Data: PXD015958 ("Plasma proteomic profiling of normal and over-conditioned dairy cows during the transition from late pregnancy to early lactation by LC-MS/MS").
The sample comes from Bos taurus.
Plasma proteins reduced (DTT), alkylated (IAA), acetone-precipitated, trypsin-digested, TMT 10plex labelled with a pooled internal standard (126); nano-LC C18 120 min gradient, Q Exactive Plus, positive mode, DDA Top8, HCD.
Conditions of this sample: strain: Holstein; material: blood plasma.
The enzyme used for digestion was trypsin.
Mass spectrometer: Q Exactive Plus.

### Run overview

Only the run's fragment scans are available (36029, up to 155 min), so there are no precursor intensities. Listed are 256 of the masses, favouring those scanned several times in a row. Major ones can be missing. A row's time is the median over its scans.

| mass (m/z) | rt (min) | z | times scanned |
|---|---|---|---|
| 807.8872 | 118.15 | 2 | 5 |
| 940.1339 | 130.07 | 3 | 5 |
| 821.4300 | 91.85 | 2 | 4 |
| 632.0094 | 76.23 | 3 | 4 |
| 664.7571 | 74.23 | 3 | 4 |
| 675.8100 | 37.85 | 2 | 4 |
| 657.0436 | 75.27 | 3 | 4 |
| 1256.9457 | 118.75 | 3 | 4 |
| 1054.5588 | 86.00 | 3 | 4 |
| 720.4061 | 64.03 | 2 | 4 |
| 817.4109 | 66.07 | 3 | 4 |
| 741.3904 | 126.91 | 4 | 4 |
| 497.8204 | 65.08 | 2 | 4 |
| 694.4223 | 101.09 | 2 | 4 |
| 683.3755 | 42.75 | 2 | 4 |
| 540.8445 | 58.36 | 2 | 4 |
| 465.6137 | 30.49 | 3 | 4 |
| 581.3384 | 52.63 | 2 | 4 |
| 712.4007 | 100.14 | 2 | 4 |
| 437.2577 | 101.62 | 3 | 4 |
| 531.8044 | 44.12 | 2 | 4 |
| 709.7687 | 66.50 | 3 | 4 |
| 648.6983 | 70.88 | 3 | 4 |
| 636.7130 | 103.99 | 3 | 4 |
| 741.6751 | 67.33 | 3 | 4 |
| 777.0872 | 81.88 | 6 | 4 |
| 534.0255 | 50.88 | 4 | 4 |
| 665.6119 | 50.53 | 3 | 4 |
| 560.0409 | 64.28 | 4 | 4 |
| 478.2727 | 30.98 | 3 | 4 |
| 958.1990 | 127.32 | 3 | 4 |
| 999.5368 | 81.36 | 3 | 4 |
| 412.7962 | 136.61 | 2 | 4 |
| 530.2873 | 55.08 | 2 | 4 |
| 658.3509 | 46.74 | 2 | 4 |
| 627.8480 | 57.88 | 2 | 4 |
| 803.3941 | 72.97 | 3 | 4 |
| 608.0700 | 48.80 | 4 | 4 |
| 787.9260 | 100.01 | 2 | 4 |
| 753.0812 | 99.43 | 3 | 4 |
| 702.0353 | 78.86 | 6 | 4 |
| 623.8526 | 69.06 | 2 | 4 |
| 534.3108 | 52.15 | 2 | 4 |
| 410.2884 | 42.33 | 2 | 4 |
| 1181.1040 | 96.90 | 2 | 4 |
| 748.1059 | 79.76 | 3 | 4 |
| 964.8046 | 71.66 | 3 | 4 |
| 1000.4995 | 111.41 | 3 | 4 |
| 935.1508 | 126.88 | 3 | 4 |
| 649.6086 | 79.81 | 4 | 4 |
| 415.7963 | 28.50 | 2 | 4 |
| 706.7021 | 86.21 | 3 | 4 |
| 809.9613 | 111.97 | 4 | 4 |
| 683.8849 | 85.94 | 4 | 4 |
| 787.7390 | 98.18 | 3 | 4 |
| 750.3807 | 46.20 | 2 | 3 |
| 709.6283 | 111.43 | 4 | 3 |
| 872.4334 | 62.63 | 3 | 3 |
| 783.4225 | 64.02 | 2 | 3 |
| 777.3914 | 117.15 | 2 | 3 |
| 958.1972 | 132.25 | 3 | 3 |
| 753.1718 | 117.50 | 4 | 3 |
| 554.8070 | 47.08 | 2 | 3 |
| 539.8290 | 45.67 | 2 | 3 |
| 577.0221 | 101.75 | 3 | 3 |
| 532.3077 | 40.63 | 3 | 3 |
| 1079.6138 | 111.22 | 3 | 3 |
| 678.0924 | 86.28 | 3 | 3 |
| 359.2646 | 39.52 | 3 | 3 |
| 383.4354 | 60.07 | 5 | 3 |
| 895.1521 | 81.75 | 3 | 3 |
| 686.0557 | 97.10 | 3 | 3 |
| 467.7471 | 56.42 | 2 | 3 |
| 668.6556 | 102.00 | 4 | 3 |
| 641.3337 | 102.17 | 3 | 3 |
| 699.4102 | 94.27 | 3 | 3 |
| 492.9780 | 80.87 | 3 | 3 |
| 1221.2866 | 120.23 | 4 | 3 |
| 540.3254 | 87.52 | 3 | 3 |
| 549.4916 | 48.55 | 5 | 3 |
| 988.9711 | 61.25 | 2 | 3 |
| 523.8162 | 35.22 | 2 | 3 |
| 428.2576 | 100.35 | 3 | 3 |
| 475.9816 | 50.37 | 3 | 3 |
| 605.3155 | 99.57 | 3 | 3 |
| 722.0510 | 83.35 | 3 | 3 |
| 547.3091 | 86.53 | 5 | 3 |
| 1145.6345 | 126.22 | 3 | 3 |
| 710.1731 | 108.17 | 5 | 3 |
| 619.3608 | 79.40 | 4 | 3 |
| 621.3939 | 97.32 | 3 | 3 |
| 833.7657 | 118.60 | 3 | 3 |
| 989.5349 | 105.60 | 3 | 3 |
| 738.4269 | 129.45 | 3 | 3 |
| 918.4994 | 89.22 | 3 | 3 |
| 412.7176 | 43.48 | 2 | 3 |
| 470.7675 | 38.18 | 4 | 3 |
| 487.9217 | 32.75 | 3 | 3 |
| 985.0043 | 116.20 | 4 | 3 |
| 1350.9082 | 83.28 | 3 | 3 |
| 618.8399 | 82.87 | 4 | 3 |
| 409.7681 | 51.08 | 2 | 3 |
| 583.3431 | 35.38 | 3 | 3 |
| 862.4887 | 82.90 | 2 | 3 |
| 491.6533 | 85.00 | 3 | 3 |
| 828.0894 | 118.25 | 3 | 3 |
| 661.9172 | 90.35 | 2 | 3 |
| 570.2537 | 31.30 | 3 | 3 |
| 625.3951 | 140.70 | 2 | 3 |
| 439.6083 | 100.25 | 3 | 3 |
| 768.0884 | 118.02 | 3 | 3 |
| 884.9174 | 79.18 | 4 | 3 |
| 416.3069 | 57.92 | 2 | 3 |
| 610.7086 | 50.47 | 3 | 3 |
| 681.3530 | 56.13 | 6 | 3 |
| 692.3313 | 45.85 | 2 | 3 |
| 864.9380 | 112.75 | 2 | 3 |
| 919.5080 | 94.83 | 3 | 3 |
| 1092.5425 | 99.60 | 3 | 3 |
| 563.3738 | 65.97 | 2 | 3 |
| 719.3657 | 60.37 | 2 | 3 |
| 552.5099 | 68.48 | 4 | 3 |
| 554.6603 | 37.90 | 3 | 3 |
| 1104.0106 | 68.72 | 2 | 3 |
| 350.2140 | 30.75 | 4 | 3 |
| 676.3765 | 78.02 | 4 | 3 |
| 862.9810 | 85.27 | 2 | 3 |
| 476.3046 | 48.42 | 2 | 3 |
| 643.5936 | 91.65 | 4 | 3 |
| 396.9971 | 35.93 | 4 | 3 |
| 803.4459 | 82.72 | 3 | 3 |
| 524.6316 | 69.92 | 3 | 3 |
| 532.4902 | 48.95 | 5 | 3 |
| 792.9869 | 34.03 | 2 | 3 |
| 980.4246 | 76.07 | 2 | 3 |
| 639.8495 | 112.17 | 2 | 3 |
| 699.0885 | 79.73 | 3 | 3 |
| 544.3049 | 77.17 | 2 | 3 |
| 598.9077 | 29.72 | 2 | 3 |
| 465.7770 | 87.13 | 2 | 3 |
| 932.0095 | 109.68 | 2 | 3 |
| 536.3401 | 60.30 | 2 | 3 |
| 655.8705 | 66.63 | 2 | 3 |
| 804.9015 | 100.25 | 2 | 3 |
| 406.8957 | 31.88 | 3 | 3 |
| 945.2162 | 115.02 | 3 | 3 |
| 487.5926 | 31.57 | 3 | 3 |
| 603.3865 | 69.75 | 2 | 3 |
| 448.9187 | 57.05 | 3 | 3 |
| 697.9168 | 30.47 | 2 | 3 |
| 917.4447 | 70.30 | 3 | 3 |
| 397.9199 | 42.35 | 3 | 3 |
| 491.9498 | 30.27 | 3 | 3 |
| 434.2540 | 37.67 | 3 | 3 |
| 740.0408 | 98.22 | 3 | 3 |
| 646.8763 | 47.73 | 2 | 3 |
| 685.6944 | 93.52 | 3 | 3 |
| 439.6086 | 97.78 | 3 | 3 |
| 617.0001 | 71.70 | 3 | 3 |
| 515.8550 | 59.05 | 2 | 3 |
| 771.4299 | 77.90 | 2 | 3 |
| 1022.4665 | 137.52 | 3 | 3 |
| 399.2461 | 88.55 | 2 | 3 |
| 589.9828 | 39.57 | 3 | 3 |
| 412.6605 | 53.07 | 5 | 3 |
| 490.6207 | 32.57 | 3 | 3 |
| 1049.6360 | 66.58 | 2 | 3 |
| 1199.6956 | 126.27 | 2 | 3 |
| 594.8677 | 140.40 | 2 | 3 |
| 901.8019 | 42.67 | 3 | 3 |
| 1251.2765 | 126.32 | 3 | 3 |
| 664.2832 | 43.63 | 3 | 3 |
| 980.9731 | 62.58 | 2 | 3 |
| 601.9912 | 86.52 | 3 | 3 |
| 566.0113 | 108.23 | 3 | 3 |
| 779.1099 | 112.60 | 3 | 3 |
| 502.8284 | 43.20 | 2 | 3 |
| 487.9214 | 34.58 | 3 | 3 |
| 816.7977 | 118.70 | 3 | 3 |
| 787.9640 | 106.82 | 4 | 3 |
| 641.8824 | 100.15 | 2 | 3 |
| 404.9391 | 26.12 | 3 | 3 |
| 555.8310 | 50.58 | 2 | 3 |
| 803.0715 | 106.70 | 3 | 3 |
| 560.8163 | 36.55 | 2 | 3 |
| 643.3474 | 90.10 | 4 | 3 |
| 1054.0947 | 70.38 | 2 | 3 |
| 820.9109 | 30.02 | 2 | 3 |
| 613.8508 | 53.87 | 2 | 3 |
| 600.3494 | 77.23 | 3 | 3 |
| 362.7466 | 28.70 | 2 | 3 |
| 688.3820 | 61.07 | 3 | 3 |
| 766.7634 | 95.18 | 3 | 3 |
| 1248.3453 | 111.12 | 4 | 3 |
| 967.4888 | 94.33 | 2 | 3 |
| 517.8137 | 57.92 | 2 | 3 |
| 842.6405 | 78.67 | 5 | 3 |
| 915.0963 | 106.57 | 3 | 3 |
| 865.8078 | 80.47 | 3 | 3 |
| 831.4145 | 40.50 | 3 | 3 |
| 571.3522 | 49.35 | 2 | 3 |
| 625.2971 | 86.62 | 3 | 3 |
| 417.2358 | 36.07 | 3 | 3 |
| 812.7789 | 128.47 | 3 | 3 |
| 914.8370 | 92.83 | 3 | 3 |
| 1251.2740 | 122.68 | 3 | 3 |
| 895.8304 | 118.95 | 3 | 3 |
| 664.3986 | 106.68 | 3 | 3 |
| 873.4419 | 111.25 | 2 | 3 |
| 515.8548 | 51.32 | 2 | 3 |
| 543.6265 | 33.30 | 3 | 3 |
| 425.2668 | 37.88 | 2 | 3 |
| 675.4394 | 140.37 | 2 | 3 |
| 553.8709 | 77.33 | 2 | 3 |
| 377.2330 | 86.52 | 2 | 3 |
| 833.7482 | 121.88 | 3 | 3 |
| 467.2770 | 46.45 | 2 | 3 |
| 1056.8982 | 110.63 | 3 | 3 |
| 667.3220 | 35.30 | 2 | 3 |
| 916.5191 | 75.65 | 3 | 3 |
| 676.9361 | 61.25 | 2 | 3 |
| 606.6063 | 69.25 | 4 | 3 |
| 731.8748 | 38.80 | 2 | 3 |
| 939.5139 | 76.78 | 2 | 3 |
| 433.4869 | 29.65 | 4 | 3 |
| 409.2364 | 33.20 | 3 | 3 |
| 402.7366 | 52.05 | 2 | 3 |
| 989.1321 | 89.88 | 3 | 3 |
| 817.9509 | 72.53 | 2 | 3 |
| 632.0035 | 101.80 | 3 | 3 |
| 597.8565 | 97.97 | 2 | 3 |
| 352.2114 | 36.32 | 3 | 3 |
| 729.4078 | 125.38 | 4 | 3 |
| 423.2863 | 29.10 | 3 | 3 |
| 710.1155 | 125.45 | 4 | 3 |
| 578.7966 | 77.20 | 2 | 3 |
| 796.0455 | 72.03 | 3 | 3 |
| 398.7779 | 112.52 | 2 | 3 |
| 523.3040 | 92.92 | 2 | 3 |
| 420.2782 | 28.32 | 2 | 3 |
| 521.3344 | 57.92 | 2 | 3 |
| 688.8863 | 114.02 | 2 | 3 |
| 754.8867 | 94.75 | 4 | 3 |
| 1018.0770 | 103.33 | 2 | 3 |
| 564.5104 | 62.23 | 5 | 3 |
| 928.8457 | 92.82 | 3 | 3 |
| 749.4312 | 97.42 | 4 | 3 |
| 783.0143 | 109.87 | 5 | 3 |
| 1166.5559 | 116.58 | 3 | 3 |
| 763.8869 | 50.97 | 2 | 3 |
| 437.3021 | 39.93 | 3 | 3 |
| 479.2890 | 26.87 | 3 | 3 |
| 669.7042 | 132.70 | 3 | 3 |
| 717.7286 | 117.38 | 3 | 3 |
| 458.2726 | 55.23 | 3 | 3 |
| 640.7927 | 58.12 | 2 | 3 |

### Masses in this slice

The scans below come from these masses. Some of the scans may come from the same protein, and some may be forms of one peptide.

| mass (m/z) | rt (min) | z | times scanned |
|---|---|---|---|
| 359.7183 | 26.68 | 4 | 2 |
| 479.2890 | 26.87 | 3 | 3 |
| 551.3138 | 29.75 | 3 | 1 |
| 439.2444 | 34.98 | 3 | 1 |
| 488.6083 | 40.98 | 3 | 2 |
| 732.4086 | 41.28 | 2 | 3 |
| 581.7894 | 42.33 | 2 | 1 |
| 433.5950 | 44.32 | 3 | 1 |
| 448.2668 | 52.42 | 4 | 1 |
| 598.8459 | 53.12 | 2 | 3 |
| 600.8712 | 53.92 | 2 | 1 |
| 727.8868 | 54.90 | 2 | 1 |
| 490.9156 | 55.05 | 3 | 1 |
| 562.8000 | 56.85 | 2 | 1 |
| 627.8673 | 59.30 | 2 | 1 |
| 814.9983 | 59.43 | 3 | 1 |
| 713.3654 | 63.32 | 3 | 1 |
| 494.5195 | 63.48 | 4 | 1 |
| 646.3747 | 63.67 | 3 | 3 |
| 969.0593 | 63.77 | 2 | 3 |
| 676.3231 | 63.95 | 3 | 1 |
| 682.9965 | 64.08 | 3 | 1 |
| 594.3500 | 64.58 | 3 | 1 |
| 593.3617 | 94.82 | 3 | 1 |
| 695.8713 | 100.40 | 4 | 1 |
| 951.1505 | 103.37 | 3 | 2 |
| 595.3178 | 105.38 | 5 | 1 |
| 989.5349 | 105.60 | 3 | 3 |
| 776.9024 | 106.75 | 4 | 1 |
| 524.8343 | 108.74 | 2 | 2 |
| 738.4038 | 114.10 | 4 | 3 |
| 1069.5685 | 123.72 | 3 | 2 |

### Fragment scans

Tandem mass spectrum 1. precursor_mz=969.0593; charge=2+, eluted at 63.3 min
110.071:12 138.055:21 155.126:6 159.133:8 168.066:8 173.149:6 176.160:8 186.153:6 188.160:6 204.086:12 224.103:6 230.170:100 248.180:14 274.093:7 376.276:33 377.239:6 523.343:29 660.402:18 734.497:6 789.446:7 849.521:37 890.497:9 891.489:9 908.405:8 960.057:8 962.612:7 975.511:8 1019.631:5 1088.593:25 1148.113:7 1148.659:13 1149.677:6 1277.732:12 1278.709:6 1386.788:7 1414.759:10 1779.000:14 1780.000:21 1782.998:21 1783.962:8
Sequences that fit:
* [+229.1629]-FK[+229.1629]DLGEEHFK[+229.1629] (prob. 99%)
Fragment annotation: 376.276 (y1), 523.343 (y2), 660.402 (y3), 789.446 (y4), 975.511 (y6), 1088.593 (y7), 377.239 (b1), 734.497 (b2), 849.521 (b3), 962.612 (b4), 1019.631 (b5), 1148.659 (b6), 1414.759 (b8), 960.057 (precursor-H2O++), 110.071 (immonium H), 230.170 (intact tag)

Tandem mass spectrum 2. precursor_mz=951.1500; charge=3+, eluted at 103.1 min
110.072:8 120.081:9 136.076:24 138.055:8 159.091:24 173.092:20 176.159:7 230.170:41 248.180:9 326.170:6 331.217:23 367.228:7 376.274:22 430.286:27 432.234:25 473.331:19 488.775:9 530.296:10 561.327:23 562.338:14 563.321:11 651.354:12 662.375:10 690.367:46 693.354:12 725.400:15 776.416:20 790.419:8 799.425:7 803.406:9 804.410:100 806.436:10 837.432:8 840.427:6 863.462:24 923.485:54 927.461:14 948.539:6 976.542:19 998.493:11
Sequences that fit:
* [+229.1629]-TVMENFVAFVGK[+229.1629]C[+57.0215]C[+57.0215]AADDK[+229.1629] isolated at M+2 (prob. 45%)
Fragment annotation: 376.274 (y1), 331.217 (b1), 430.286 (b2), 561.327 (b3), 690.367 (b4), 804.410 (b5), 662.375 (a4), 776.416 (a5), 120.081 (immonium F), 230.170 (intact tag)

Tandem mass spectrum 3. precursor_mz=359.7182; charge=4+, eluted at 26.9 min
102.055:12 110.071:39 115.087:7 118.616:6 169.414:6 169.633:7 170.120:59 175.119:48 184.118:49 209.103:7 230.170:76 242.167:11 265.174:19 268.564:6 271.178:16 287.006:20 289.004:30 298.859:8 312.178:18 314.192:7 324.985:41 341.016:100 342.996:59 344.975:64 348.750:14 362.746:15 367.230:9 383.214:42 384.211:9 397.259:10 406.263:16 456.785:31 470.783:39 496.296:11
Sequences that fit:
* [+229.1629]-HK[+229.1629]SEIAHR (prob. 99%)
Fragment annotation: 175.119 (y1), 312.178 (y2), 383.214 (y3), 496.296 (y4), 367.230 (b1), 184.118 (b1++), 362.746 (b2++), 242.167 (b2+++), 406.263 (b3++), 271.178 (b3+++), 470.783 (b4++), 314.192 (b4+++), 397.259 (b3-H2O++), 102.055 (immonium E), 110.071 (immonium H), 230.170 (intact tag)

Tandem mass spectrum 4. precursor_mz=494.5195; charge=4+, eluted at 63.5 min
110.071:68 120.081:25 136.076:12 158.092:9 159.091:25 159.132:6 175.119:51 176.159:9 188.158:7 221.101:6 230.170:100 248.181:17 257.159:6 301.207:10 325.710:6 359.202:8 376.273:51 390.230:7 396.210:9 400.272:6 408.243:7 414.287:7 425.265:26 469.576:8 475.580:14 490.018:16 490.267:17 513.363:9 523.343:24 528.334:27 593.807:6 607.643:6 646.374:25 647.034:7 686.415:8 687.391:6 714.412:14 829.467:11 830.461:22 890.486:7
Sequences that fit:
* [+229.1629]-FK[+229.1629]DLGEEHFK[+229.1629] + a calcium ion in place of two protons (+37.947 Da) (site open) (prob. 40%)
Fragment annotation: 376.273 (y1), 523.343 (y2), 425.265 (b3++), 593.807 (b6++), 490.018 (precursor-H2O++++), 490.267 (precursor-NH3++++), 110.071 (immonium H), 120.081 (immonium F), 230.170 (intact tag)

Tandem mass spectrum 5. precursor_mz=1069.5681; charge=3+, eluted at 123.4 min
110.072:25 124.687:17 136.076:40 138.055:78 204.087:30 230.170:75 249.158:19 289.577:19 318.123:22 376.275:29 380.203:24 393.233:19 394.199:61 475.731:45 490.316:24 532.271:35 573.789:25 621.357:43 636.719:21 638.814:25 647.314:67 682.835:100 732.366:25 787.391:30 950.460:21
Sequences that fit:
* [+229.1629]-DFGTHYITEAVLGGIYEYTLIMNK[+229.1629] (prob. 90%)
Fragment annotation: 376.275 (y1), 490.316 (y2), 621.357 (y3), 787.391 (b5), 394.199 (b5++), 950.460 (b6), 475.731 (b6++), 532.271 (b7++), 647.314 (b9++), 682.835 (b10++), 732.366 (b11++), 573.789 (b8-H2O++), 110.072 (immonium H), 136.076 (immonium Y), 230.170 (intact tag)

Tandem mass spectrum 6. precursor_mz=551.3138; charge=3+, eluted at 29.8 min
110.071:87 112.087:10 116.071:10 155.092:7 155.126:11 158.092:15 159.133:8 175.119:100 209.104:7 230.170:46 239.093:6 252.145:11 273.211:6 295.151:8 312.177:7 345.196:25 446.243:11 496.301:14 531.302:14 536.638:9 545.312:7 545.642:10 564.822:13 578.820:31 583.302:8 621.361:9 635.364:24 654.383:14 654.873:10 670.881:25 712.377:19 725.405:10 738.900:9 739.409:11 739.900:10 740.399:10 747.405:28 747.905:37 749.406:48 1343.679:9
Relative to scan 3, the neutral mass is about 216.08 Da heavier. The peaks in common include scan 3's y1, y2 and y4. Moved by the same mass, divided by the ion's charge: that scan's b1 to 583.302 (b3 here), b4++ to 578.820 (b6++ here).
Sequences that fit:
* [+229.1629]-DTHK[+229.1629]SEIAHR (prob. 99%)
Fragment annotation: 175.119 (y1), 312.177 (y2), 496.301 (y4), 712.377 (y6), 345.196 (b1), 446.243 (b2), 583.302 (b3), 578.820 (b6++), 635.364 (b7++), 670.881 (b8++), 739.409 (b9++), 158.092 (y1-NH3), 295.151 (y2-NH3), 545.312 (precursor-H2O+++), 545.642 (precursor-NH3+++), 209.104 (internal AH), 110.071 (immonium H), 112.087 (immonium R-NH3), 230.170 (intact tag)

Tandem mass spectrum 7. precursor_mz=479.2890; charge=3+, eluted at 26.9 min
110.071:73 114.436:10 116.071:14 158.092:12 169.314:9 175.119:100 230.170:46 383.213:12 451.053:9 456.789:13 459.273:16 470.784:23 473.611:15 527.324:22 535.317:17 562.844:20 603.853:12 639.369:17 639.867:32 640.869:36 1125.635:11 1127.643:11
Same neutral mass as scan 3, in a different charge state and at about the same time. Shared peaks include scan 3's b4++, y1 and y3.
Sequences that fit:
* [+229.1629]-HK[+229.1629]SEIAHR (prob. 99%)
Fragment annotation: 175.119 (y1), 383.213 (y3), 535.317 (y7++), 470.784 (b4++), 527.324 (b5++), 562.844 (b6++), 158.092 (y1-NH3), 473.611 (precursor-NH3+++), 110.071 (immonium H), 230.170 (intact tag)

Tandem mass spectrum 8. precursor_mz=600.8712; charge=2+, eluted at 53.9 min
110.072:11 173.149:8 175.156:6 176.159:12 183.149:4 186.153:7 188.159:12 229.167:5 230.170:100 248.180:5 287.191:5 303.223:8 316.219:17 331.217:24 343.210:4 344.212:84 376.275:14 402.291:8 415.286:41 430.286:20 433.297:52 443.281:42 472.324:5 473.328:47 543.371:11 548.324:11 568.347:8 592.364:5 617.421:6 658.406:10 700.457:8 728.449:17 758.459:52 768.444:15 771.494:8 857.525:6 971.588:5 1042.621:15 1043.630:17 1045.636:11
Sequences that fit:
* [+229.1629]-NVPIDGK[+229.1629] (prob. 99%)
Fragment annotation: 376.275 (y1), 433.297 (y2), 548.324 (y3), 758.459 (y5), 857.525 (y6), 344.212 (b1), 443.281 (b2), 768.444 (b5), 316.219 (a1), 415.286 (a2), 230.170 (intact tag)

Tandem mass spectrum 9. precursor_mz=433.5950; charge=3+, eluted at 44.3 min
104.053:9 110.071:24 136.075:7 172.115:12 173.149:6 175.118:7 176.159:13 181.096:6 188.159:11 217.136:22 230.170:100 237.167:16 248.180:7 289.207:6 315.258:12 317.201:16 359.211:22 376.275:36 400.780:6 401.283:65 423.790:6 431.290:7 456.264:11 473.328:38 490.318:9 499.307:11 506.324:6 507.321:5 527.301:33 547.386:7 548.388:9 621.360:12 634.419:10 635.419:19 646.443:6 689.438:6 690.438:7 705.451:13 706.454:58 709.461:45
Sequences that fit:
* [+229.1629]-EPAPTTPK[+229.1629] (prob. 95%)
Fragment annotation: 376.275 (y1), 473.328 (y2), 237.167 (y2++), 359.211 (b1), 456.264 (b2), 527.301 (b3), 499.307 (a3), 230.170 (intact tag)

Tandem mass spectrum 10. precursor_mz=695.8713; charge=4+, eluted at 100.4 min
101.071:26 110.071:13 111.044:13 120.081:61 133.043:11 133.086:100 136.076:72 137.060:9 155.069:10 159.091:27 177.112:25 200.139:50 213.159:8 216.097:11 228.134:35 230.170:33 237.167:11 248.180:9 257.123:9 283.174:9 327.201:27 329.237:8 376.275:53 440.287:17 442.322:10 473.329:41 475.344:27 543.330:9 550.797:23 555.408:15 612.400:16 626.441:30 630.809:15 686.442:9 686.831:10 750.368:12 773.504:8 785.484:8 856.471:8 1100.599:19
Sequences that fit:
* [+229.1629]-VLIAFSQYLQQC[+57.0215]PFDEHVK[+229.1629] (prob. 90%)
Fragment annotation: 376.275 (y1), 475.344 (y2), 612.400 (y3), 856.471 (y5), 1100.599 (y7), 550.797 (y7++), 630.809 (y8++), 329.237 (b1), 442.322 (b2), 555.408 (b3), 626.441 (b4), 773.504 (b5), 750.368 (y10-NH3++), 216.097 (internal SQ), 257.123 (internal QQ), 101.071 (immonium Q), 110.071 (immonium H), 120.081 (immonium F), 133.043 (immonium C(cam)), 136.076 (immonium Y), 230.170 (intact tag)

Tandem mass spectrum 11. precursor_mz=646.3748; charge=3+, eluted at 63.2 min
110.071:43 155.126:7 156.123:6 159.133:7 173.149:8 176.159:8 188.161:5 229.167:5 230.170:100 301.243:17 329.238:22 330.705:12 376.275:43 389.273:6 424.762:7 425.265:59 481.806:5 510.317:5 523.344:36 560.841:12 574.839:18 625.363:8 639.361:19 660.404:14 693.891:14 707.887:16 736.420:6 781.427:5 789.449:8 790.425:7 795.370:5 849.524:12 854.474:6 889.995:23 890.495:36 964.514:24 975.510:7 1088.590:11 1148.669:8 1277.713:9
The same neutral mass as scan 1, in a different charge state and at about the same time. Shared peaks include scan 1's b3, b6, y1, y2, y3, y4, y6 and y7.
Sequences that fit:
* [+229.1629]-FK[+229.1629]DLGEEHFK[+229.1629] (prob. 99%)
Fragment annotation: 376.275 (y1), 523.344 (y2), 660.404 (y3), 330.705 (y3++), 789.449 (y4), 975.510 (y6), 1088.590 (y7), 849.524 (b3), 425.265 (b3++), 481.806 (b4++), 510.317 (b5++), 1148.669 (b6), 574.839 (b6++), 1277.713 (b7), 639.361 (b7++), 707.887 (b8++), 781.427 (b9++), 110.071 (immonium H), 230.170 (intact tag)

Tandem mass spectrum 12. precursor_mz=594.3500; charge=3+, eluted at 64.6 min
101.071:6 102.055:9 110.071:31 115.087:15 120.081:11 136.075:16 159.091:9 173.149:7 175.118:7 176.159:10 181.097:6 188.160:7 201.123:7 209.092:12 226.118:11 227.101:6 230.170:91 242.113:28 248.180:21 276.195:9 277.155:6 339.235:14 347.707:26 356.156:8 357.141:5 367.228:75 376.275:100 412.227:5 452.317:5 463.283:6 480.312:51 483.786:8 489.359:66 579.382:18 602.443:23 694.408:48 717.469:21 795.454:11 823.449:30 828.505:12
Sequences that fit: none found

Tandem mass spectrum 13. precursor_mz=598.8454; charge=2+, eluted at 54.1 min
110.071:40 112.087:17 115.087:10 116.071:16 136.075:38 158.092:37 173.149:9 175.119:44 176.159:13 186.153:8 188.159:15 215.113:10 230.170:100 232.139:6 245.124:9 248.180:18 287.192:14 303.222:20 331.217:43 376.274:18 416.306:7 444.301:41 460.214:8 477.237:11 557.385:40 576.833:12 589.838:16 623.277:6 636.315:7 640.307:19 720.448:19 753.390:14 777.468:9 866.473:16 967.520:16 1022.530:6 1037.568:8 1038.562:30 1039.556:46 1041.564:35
Sequences that fit:
* [+229.1629]-TIIYGSTGR (prob. 90%)
Fragment annotation: 175.119 (y1), 232.139 (y2), 477.237 (y5), 640.307 (y6), 753.390 (y7), 866.473 (y8), 331.217 (b1), 444.301 (b2), 557.385 (b3), 720.448 (b4), 777.468 (b5), 158.092 (y1-NH3), 215.113 (y2-NH3), 460.214 (y5-NH3), 623.277 (y6-NH3), 303.222 (a1), 416.306 (a2), 589.838 (precursor-H2O++), 112.087 (immonium R-NH3), 136.075 (immonium Y), 230.170 (intact tag)

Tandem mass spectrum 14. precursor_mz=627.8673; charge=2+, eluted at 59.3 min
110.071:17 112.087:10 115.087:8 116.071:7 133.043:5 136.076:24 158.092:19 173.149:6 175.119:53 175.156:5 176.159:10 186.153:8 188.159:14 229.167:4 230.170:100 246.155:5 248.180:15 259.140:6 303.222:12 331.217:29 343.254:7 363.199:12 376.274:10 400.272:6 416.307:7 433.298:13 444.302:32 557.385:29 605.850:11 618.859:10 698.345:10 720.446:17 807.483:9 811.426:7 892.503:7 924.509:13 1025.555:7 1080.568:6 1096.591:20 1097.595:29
Sequences that fit:
* [+229.1629]-TLIYATTSR (prob. 75%)
Fragment annotation: 175.119 (y1), 363.199 (y3), 698.345 (y6), 811.426 (y7), 924.509 (y8), 331.217 (b1), 444.302 (b2), 557.385 (b3), 720.446 (b4), 158.092 (y1-NH3), 259.140 (y5-H2O++), 303.222 (a1), 416.307 (a2), 618.859 (precursor-H2O++), 112.087 (immonium R-NH3), 136.076 (immonium Y), 230.170 (intact tag)

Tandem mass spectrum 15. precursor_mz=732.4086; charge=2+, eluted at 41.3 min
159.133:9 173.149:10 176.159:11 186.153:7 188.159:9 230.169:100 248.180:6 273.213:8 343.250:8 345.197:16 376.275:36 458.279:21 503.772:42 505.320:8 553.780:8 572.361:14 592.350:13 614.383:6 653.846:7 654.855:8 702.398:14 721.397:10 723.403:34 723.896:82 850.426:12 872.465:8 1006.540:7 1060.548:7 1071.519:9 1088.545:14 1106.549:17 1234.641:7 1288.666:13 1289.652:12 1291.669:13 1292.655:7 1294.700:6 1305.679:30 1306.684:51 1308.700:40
Sequences that fit:
* [+229.1629]-LDREESEK[+229.1629] (prob. 99%)
Fragment annotation: 376.275 (y1), 505.320 (y2), 592.350 (y3), 721.397 (y4), 850.426 (y5), 1006.540 (y6), 503.772 (y6++), 343.250 (b1), 458.279 (b2), 614.383 (b3), 872.465 (b5), 1088.545 (b7), 1071.519 (b7-NH3), 1060.548 (a7), 723.403 (precursor-H2O++), 723.896 (precursor-NH3++), 230.169 (intact tag)

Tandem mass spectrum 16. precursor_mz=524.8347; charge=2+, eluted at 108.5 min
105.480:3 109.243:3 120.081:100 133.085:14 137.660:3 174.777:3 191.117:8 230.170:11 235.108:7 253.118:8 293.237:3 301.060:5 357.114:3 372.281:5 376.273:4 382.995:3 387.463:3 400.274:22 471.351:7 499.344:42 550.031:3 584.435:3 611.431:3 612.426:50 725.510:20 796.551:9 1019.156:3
Sequences that fit:
* [+229.1629]-GLVLIAFS (prob. 98%)
Fragment annotation: 253.118 (y2), 400.274 (b2), 499.344 (b3), 612.426 (b4), 725.510 (b5), 796.551 (b6), 235.108 (y2-H2O), 372.281 (a2), 471.351 (a3), 584.435 (a4), 120.081 (immonium F), 230.170 (intact tag)

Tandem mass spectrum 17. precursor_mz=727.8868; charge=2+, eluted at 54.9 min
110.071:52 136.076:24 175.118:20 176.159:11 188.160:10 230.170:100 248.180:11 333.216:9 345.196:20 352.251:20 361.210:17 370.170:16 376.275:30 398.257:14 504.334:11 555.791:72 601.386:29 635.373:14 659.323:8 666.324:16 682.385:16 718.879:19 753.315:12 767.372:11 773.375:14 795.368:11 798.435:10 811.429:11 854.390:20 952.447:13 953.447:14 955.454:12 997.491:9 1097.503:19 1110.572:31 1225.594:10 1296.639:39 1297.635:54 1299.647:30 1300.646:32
Sequences that fit:
* [+229.1629]-DLGEEHFK[+229.1629] plus a sodium ion in place of a proton (+21.982 Da), site not determined (prob. 90%)
Fragment annotation: 376.275 (y1), 811.429 (y4), 997.491 (y6), 1110.572 (y7), 555.791 (y7++), 345.196 (b1), 795.368 (b5), 767.372 (a5), 718.879 (precursor-H2O++), 110.071 (immonium H), 230.170 (intact tag)

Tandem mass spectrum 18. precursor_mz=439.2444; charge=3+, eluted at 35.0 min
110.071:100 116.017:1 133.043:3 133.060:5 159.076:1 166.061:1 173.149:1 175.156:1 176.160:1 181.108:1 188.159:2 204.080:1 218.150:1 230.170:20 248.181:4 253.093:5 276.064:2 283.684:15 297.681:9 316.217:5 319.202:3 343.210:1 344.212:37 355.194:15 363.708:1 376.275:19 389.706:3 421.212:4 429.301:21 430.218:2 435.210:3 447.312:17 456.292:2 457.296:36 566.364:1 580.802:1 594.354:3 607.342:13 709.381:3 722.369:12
Sequences that fit:
* [+229.1629]-NIHDC[+57.0215]AK[+229.1629] (prob. 99%)
Fragment annotation: 376.275 (y1), 447.312 (y2), 607.342 (y3), 722.369 (y4), 430.218 (y5++), 344.212 (b1), 457.296 (b2), 594.354 (b3), 297.681 (b3++), 709.381 (b4), 355.194 (b4++), 435.210 (b5++), 421.212 (y5-H2O++), 316.217 (a1), 429.301 (a2), 566.364 (a3), 253.093 (internal HD), 276.064 (internal DC[+57.0215]), 110.071 (immonium H), 133.043 (immonium C(cam)), 230.170 (intact tag)

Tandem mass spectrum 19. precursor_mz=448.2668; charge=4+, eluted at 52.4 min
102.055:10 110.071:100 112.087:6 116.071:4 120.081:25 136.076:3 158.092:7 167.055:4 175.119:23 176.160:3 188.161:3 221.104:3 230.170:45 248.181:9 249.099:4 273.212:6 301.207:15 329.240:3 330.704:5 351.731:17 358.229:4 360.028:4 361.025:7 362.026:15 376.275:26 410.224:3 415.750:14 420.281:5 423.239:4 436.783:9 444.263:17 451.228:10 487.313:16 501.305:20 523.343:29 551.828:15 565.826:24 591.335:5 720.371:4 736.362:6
Compared with scan 11, this peptide measures about 147.06 Da lighter. The peaks in common include scan 11's y1, y2 and y3++. Moved by the same mass, divided by the ion's charge: scan 11's b3++ to 351.731 (b2++ here), b5++ to 436.783 (b4++ here), b6++ to 501.305 (b5++ here), b7++ to 565.826 (b6++ here).
Sequences that fit:
* [+229.1629]-K[+229.1629]DLGEEHFK[+229.1629] (prob. 99%)
Fragment annotation: 376.275 (y1), 523.343 (y2), 330.704 (y3++), 351.731 (b2++), 436.783 (b4++), 501.305 (b5++), 565.826 (b6++), 423.239 (b7+++), 102.055 (immonium E), 110.071 (immonium H), 120.081 (immonium F), 230.170 (intact tag)

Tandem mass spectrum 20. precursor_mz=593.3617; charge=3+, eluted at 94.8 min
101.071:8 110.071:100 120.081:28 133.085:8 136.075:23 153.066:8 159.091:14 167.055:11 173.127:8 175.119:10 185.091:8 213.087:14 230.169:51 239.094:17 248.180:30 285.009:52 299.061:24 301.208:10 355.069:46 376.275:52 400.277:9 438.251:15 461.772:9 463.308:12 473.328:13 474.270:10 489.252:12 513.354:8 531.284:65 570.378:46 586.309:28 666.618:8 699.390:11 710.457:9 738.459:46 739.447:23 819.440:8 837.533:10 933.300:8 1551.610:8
Sequences that fit:
* [+229.1629]-AVLGPAVQLLPWQR isolated at M+1 (prob. 99%)
Fragment annotation: 175.119 (y1), 489.252 (y3), 586.309 (y4), 699.390 (y5), 301.208 (b1), 400.277 (b2), 513.354 (b3), 570.378 (b4), 738.459 (b6), 837.533 (b7), 101.071 (immonium Q), 159.091 (immonium W), 230.169 (intact tag)

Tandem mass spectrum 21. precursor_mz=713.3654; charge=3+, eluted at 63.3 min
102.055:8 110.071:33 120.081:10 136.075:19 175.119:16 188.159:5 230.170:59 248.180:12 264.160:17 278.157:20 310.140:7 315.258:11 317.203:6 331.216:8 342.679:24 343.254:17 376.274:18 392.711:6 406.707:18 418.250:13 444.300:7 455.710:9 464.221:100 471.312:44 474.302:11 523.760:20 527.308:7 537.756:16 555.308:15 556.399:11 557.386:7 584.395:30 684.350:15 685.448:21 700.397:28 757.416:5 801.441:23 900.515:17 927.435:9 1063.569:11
Sequences that fit:
* [+229.1629]-STHEQDFYVTPETVVR isolated at M+1 (prob. 99%)
Fragment annotation: 175.119 (y1), 474.302 (y4), 700.397 (y6), 801.441 (y7), 900.515 (y8), 1063.569 (y9), 317.203 (b1), 418.250 (b2), 555.308 (b3), 278.157 (b3++), 684.350 (b4), 342.679 (b4++), 406.707 (b5++), 927.435 (b6), 464.221 (b6++), 537.756 (b7++), 392.711 (y7-NH3++), 455.710 (b6-NH3++), 527.308 (a3), 102.055 (immonium E), 110.071 (immonium H), 120.081 (immonium F), 136.075 (immonium Y), 230.170 (intact tag)

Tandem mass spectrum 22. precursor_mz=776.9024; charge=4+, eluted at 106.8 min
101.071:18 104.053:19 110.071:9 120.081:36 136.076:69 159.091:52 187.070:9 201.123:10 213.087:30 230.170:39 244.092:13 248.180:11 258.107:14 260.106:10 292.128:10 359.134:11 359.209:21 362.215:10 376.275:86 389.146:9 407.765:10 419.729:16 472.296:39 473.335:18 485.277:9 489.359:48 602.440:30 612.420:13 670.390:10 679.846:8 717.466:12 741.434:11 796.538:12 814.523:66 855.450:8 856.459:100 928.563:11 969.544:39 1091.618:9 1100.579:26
Sequences that fit:
* [+229.1629]-ELPTADLMQEWGDAVQYNPDIIK[+229.1629] (prob. 99%)
Fragment annotation: 376.275 (y1), 489.359 (y2), 602.440 (y3), 717.466 (y4), 814.523 (y5), 407.765 (y5++), 928.563 (y6), 1091.618 (y7), 359.209 (b1), 472.296 (b2), 670.390 (b4), 741.434 (b5), 856.459 (b6), 969.544 (b7), 1100.579 (b8), 187.070 (internal AD), 213.087 (internal PD), 244.092 (internal GDA), 258.107 (internal QE), 260.106 (internal MQ), 292.128 (internal QY), 359.134 (internal WGD), 389.146 (internal MQE), 101.071 (immonium Q), 104.053 (immonium M), 136.076 (immonium Y), 159.091 (immonium W), 230.170 (intact tag)

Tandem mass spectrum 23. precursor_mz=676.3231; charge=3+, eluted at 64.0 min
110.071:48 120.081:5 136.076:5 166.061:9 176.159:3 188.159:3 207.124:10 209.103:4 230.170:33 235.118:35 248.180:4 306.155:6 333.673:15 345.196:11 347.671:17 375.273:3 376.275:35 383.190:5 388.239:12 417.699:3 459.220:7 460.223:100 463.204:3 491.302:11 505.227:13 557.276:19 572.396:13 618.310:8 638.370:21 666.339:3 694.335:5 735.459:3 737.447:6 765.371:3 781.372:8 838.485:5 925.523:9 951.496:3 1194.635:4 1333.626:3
Sequences that fit:
* [+229.1629]-DDQ[-17.0265]HAC[+57.0215]YSTVFDK[+229.1629] (prob. 70%)
Fragment annotation: 376.275 (y1), 491.302 (y2), 638.370 (y3), 838.485 (y5), 925.523 (y6), 345.196 (b1), 460.223 (b2), 209.103 (internal HA), 110.071 (immonium H), 120.081 (immonium F), 136.076 (immonium Y), 230.170 (intact tag)

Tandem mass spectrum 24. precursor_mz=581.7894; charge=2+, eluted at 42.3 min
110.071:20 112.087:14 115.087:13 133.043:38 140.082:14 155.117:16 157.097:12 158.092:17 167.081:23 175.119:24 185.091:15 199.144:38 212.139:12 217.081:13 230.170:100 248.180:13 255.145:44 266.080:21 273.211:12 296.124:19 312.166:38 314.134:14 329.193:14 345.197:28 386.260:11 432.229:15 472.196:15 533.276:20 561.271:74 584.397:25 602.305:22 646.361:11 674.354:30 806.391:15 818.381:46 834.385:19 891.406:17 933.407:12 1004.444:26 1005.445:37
Sequences that fit:
* [+229.1629]-DSELC[+57.0215]GPR (prob. 99%)
Fragment annotation: 175.119 (y1), 329.193 (y3), 602.305 (y5), 818.381 (y7), 345.197 (b1), 432.229 (b2), 561.271 (b3), 674.354 (b4), 834.385 (b5), 891.406 (b6), 158.092 (y1-NH3), 255.145 (y2-NH3), 312.166 (y3-NH3), 472.196 (y4-NH3), 533.276 (a3), 646.361 (a4), 806.391 (a5), 217.081 (internal SE), 112.087 (immonium R-NH3), 133.043 (immonium C(cam)), 230.170 (intact tag)

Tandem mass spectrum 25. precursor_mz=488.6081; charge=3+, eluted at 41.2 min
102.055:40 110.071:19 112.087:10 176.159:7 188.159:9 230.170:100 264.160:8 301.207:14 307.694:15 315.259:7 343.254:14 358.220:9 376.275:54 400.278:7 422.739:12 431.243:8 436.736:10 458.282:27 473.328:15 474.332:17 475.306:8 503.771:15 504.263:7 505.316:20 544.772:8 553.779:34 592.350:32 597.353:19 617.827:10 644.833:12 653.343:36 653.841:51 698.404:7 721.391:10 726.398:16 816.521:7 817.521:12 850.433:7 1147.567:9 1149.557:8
The same neutral mass as scan 15, in a different charge state and at about the same time. Recurring here: that scan's b1, b2, y1, y2, y3, y4, y5 and y6++.
Sequences that fit:
* [+229.1629]-LDREESEK[+229.1629] (prob. 99%)
Fragment annotation: 376.275 (y1), 505.316 (y2), 592.350 (y3), 721.391 (y4), 850.433 (y5), 503.771 (y6++), 343.254 (b1), 458.282 (b2), 307.694 (b3++), 436.736 (b5++), 544.772 (b7++), 597.353 (b3-NH3), 726.398 (b4-NH3), 315.259 (a1), 102.055 (immonium E), 112.087 (immonium R-NH3), 230.170 (intact tag)

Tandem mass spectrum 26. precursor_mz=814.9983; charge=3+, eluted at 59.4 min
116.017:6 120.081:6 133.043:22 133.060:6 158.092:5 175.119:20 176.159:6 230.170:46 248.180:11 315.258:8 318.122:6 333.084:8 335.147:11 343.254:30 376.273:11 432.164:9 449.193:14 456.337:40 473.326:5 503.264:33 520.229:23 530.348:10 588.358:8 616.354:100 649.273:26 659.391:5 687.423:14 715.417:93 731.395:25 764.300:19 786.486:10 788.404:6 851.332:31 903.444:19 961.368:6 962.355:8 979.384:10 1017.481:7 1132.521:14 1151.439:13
Sequences that fit:
* [+229.1629]-LLC[+57.0215]N[+0.9840]GDNDC[+57.0215]GDQSDEANC[+57.0215]R (prob. 99%)
Fragment annotation: 175.119 (y1), 335.147 (y2), 449.193 (y3), 520.229 (y4), 649.273 (y5), 764.300 (y6), 851.332 (y7), 979.384 (y8), 1151.439 (y10), 343.254 (b1), 456.337 (b2), 731.395 (b4), 903.444 (b6), 1017.481 (b7), 1132.521 (b8), 158.092 (y1-NH3), 318.122 (y2-NH3), 432.164 (y3-NH3), 961.368 (y8-H2O), 962.355 (y8-NH3), 315.258 (a1), 333.084 (internal C[+57.0215]N[+0.9840]G), 133.043 (immonium C(cam)), 230.170 (intact tag)

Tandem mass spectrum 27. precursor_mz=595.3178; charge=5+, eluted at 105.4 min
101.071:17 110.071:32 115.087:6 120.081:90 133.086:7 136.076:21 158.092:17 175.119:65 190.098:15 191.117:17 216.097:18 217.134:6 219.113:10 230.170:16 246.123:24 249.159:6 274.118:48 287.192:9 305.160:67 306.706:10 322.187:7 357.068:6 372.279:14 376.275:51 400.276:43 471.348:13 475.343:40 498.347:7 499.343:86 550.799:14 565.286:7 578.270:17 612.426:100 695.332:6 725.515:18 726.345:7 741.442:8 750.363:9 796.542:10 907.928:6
Compared with scan 16, this peptide measures about 1923.90 Da heavier. Recurring here: that scan's b2, b3, b4, b5 and b6.
Sequences that fit:
* [+229.1629]-GLVLIAFSQYLQQC[+57.0215]PFDEHVK[+229.1629] + a sodium ion in place of a proton (+21.982 Da) (site open) (prob. 90%)
Fragment annotation: 376.275 (y1), 475.343 (y2), 306.706 (y3++), 741.442 (y4), 907.928 (y12++), 726.345 (y15+++), 287.192 (b1), 400.276 (b2), 499.343 (b3), 612.426 (b4), 725.515 (b5), 796.542 (b6), 372.279 (a2), 471.348 (a3), 191.117 (internal AF-CO), 216.097 (internal SQ), 219.113 (internal AF), 101.071 (immonium Q), 110.071 (immonium H), 120.081 (immonium F), 136.076 (immonium Y), 230.170 (intact tag)

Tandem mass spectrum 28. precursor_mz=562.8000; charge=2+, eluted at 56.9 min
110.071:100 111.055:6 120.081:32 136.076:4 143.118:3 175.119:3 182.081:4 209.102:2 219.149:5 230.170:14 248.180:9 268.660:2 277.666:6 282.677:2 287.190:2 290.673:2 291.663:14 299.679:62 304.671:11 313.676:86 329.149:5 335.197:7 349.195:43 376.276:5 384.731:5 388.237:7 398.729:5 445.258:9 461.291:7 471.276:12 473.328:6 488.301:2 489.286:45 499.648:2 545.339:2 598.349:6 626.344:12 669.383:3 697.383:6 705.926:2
Sequences that fit:
* [+229.1629]-GTTHAVFY (prob. 99%)
Fragment annotation: 182.081 (y1), 329.149 (y2), 287.190 (b1), 388.237 (b2), 489.286 (b3), 626.344 (b4), 313.676 (b4++), 697.383 (b5), 349.195 (b5++), 398.729 (b6++), 471.276 (b3-H2O), 304.671 (b4-H2O++), 461.291 (a3), 598.349 (a4), 669.383 (a5), 209.102 (internal HA), 110.071 (immonium H), 120.081 (immonium F), 136.076 (immonium Y), 230.170 (intact tag)

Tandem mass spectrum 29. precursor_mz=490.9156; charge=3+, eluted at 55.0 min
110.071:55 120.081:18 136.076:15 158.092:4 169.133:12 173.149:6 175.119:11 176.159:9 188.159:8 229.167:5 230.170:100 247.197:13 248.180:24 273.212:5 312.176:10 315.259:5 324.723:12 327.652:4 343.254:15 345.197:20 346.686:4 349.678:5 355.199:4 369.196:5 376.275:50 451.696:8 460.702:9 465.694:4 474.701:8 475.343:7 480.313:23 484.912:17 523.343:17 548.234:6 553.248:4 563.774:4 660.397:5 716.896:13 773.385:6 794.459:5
Against scan 17, this peptide measures about 15.97 Da heavier. The peaks in common include scan 17's b1 and y1. Shifted by that mass, divided by the ion's charge: that scan's y7++ to 563.774.
Sequences that fit:
* [+229.1629]-DLGEEHFK[+229.1629] plus a calcium ion in place of two protons (+37.947 Da), site not determined (prob. 90%)
Fragment annotation: 376.275 (y1), 523.343 (y2), 660.397 (y3), 563.774 (y7++), 345.197 (b1), 474.701 (b6++), 548.234 (b7++), 465.694 (b6-H2O++), 484.912 (precursor-H2O+++), 110.071 (immonium H), 120.081 (immonium F), 230.170 (intact tag)

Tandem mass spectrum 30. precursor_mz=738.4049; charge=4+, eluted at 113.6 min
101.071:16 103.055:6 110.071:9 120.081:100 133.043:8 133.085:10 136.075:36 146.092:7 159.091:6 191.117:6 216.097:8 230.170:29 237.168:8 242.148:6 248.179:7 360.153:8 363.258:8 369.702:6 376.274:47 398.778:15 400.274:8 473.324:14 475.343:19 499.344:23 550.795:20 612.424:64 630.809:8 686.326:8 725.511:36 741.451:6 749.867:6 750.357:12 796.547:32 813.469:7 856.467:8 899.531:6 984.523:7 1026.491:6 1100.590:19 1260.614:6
Relative to scan 27, this peptide measures about 21.96 Da lighter. Shared peaks include scan 27's b2, b3, b4, b5, b6, y1, y2 and y4.
Sequences that fit:
* [+229.1629]-GLVLIAFSQYLQQC[+57.0215]PFDEHVK[+229.1629] (prob. 99%)
Fragment annotation: 376.274 (y1), 475.343 (y2), 741.451 (y4), 856.467 (y5), 1100.590 (y7), 550.795 (y7++), 1260.614 (y8), 630.809 (y8++), 400.274 (b2), 499.344 (b3), 612.424 (b4), 725.511 (b5), 796.547 (b6), 686.326 (y9-NH3++), 749.867 (y10-H2O++), 750.357 (y10-NH3++), 216.097 (internal SQ), 242.148 (internal LQ), 360.153 (internal PFD), 101.071 (immonium Q), 110.071 (immonium H), 120.081 (immonium F), 133.043 (immonium C(cam)), 136.075 (immonium Y), 230.170 (intact tag)

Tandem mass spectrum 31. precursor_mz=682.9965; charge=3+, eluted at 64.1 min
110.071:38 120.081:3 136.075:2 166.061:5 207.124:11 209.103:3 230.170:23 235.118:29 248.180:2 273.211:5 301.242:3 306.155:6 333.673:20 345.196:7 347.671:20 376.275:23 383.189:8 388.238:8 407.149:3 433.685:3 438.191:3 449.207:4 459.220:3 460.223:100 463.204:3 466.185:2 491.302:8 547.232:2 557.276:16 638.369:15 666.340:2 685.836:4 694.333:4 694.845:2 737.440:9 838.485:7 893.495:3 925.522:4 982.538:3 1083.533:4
Sequences that fit:
* [+229.1629]-DDQ[+0.9840]HAC[+57.0215]YSTVFDK[+229.1629] isolated at M+2 (prob. 80%)
* [+229.1629]-DDQHAC[+57.0215]YSTVFDK[+229.1629] isolated at M+3 (prob. 5%)
Deamidation and a 13C precursor both add about 1 Da.
Fragment annotation for the leading candidate: 376.275 (y1), 491.302 (y2), 638.369 (y3), 737.440 (y4), 838.485 (y5), 925.522 (y6), 345.196 (b1), 460.223 (b2), 209.103 (internal HA), 110.071 (immonium H), 120.081 (immonium F), 136.075 (immonium Y), 230.170 (intact tag)

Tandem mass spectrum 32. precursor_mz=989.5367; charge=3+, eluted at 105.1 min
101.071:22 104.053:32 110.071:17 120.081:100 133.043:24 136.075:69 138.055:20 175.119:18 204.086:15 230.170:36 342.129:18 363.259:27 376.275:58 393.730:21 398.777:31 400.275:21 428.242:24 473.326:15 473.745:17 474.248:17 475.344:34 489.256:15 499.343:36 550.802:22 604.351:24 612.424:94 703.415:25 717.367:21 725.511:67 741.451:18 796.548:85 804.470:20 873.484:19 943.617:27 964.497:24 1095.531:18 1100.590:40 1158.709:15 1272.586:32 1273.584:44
Sequences that fit: not identified

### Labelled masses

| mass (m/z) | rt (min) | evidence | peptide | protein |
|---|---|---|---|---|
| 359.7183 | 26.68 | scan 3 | [+229.1629]-HK[+229.1629]SEIAHR | ALB |
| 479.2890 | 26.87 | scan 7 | [+229.1629]-HK[+229.1629]SEIAHR | ALB |
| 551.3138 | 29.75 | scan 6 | [+229.1629]-DTHK[+229.1629]SEIAHR | ALB |
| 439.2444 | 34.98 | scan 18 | [+229.1629]-NIHDC[+57.0215]AK[+229.1629] | C8B |
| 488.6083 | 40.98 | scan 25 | [+229.1629]-LDREESEK[+229.1629] | Protein HP-25 homolog 1 (Q2KIX7) |
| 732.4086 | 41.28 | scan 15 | [+229.1629]-LDREESEK[+229.1629] | Protein HP-25 homolog 1 (Q2KIX7) |
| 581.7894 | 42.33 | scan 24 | [+229.1629]-DSELC[+57.0215]GPR | Protein HP-25 homolog 1 (Q2KIX7) |
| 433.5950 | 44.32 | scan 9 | [+229.1629]-EPAPTTPK[+229.1629] | PRG4 |
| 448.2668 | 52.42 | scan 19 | [+229.1629]-K[+229.1629]DLGEEHFK[+229.1629] | ALB |
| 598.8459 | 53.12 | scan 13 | [+229.1629]-TIIYGSTGR | - |
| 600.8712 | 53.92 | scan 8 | [+229.1629]-NVPIDGK[+229.1629] | C8B |
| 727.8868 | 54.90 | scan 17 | [+229.1629]-DLGEEHFK[+229.1629] with a sodium ion in place of a proton (+21.982 Da); the site is not settled | ALB |
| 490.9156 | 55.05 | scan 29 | [+229.1629]-DLGEEHFK[+229.1629] with a calcium ion in place of two protons (+37.947 Da); the site is not settled | ALB |
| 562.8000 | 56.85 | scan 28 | [+229.1629]-GTTHAVFY | Protein HP-25 homolog 1 (Q2KIX7) |
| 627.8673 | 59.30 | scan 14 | [+229.1629]-TLIYATTSR (uncertain) | - |
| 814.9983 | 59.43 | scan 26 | [+229.1629]-LLC[+57.0215]N[+0.9840]GDNDC[+57.0215]GDQSDEANC[+57.0215]R | C8B |
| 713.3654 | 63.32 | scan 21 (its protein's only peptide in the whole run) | [+229.1629]-STHEQDFYVTPETVVR isolated at M+1 | SERPINA5 (rests on one peptide) |
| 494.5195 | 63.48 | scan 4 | [+229.1629]-FK[+229.1629]DLGEEHFK[+229.1629] + a calcium ion in place of two protons (+37.947 Da) (site open) (only a guess) | ALB, if the peptide is right |
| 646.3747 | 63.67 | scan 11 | [+229.1629]-FK[+229.1629]DLGEEHFK[+229.1629] | ALB |
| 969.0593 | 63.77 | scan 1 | [+229.1629]-FK[+229.1629]DLGEEHFK[+229.1629] | ALB |
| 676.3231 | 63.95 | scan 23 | [+229.1629]-DDQ[-17.0265]HAC[+57.0215]YSTVFDK[+229.1629] (uncertain) | a variant or close relative of ALB, if the peptide is right |
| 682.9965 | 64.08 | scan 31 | [+229.1629]-DDQ[+0.9840]HAC[+57.0215]YSTVFDK[+229.1629] isolated at M+2 (uncertain) | a variant or close relative of ALB |
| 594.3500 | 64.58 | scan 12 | unlabelled | - |
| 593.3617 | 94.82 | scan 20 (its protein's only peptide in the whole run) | [+229.1629]-AVLGPAVQLLPWQR isolated at M+1 | CFD (rests on one peptide) |
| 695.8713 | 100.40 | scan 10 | [+229.1629]-VLIAFSQYLQQC[+57.0215]PFDEHVK[+229.1629] | ALB |
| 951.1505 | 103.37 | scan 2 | [+229.1629]-TVMENFVAFVGK[+229.1629]C[+57.0215]C[+57.0215]AADDK[+229.1629] isolated at M+2 (only a guess) | a variant or close relative of ALB, if the peptide is right |
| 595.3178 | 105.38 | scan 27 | [+229.1629]-GLVLIAFSQYLQQC[+57.0215]PFDEHVK[+229.1629] + a sodium ion in place of a proton (+21.982 Da) (site open) | ALB |
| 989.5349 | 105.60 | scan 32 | unlabelled | - |
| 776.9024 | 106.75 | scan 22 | [+229.1629]-ELPTADLMQEWGDAVQYNPDIIK[+229.1629] | C8B |
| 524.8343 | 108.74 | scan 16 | [+229.1629]-GLVLIAFS | ALB |
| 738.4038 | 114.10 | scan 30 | [+229.1629]-GLVLIAFSQYLQQC[+57.0215]PFDEHVK[+229.1629] | ALB |
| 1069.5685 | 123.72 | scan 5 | [+229.1629]-DFGTHYITEAVLGGIYEYTLIMNK[+229.1629] | C8B |

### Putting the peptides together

- Scans 1, 3, 6, 7, 10, 11, 16, 17, 19, 27, 29, 30 and 31: 9 peptides of Albumin (ALB, P02769) or of its close relatives. Scans 2, 4 and 23 may belong here too.
- Scans 5, 8, 18, 22 and 26: 5 peptides of Complement component C8 beta chain (C8B, A0AAA9TJ14). These scans cover residues 138-156, 339-362, 374-380, 442-464 and 541-547 of its 590 residues.
- Scans 15, 24, 25 and 28: 3 peptides of Protein HP-25 homolog 1 (Q2KIX7). These scans cover residues 35-42 and 190-205 of its 212 residues.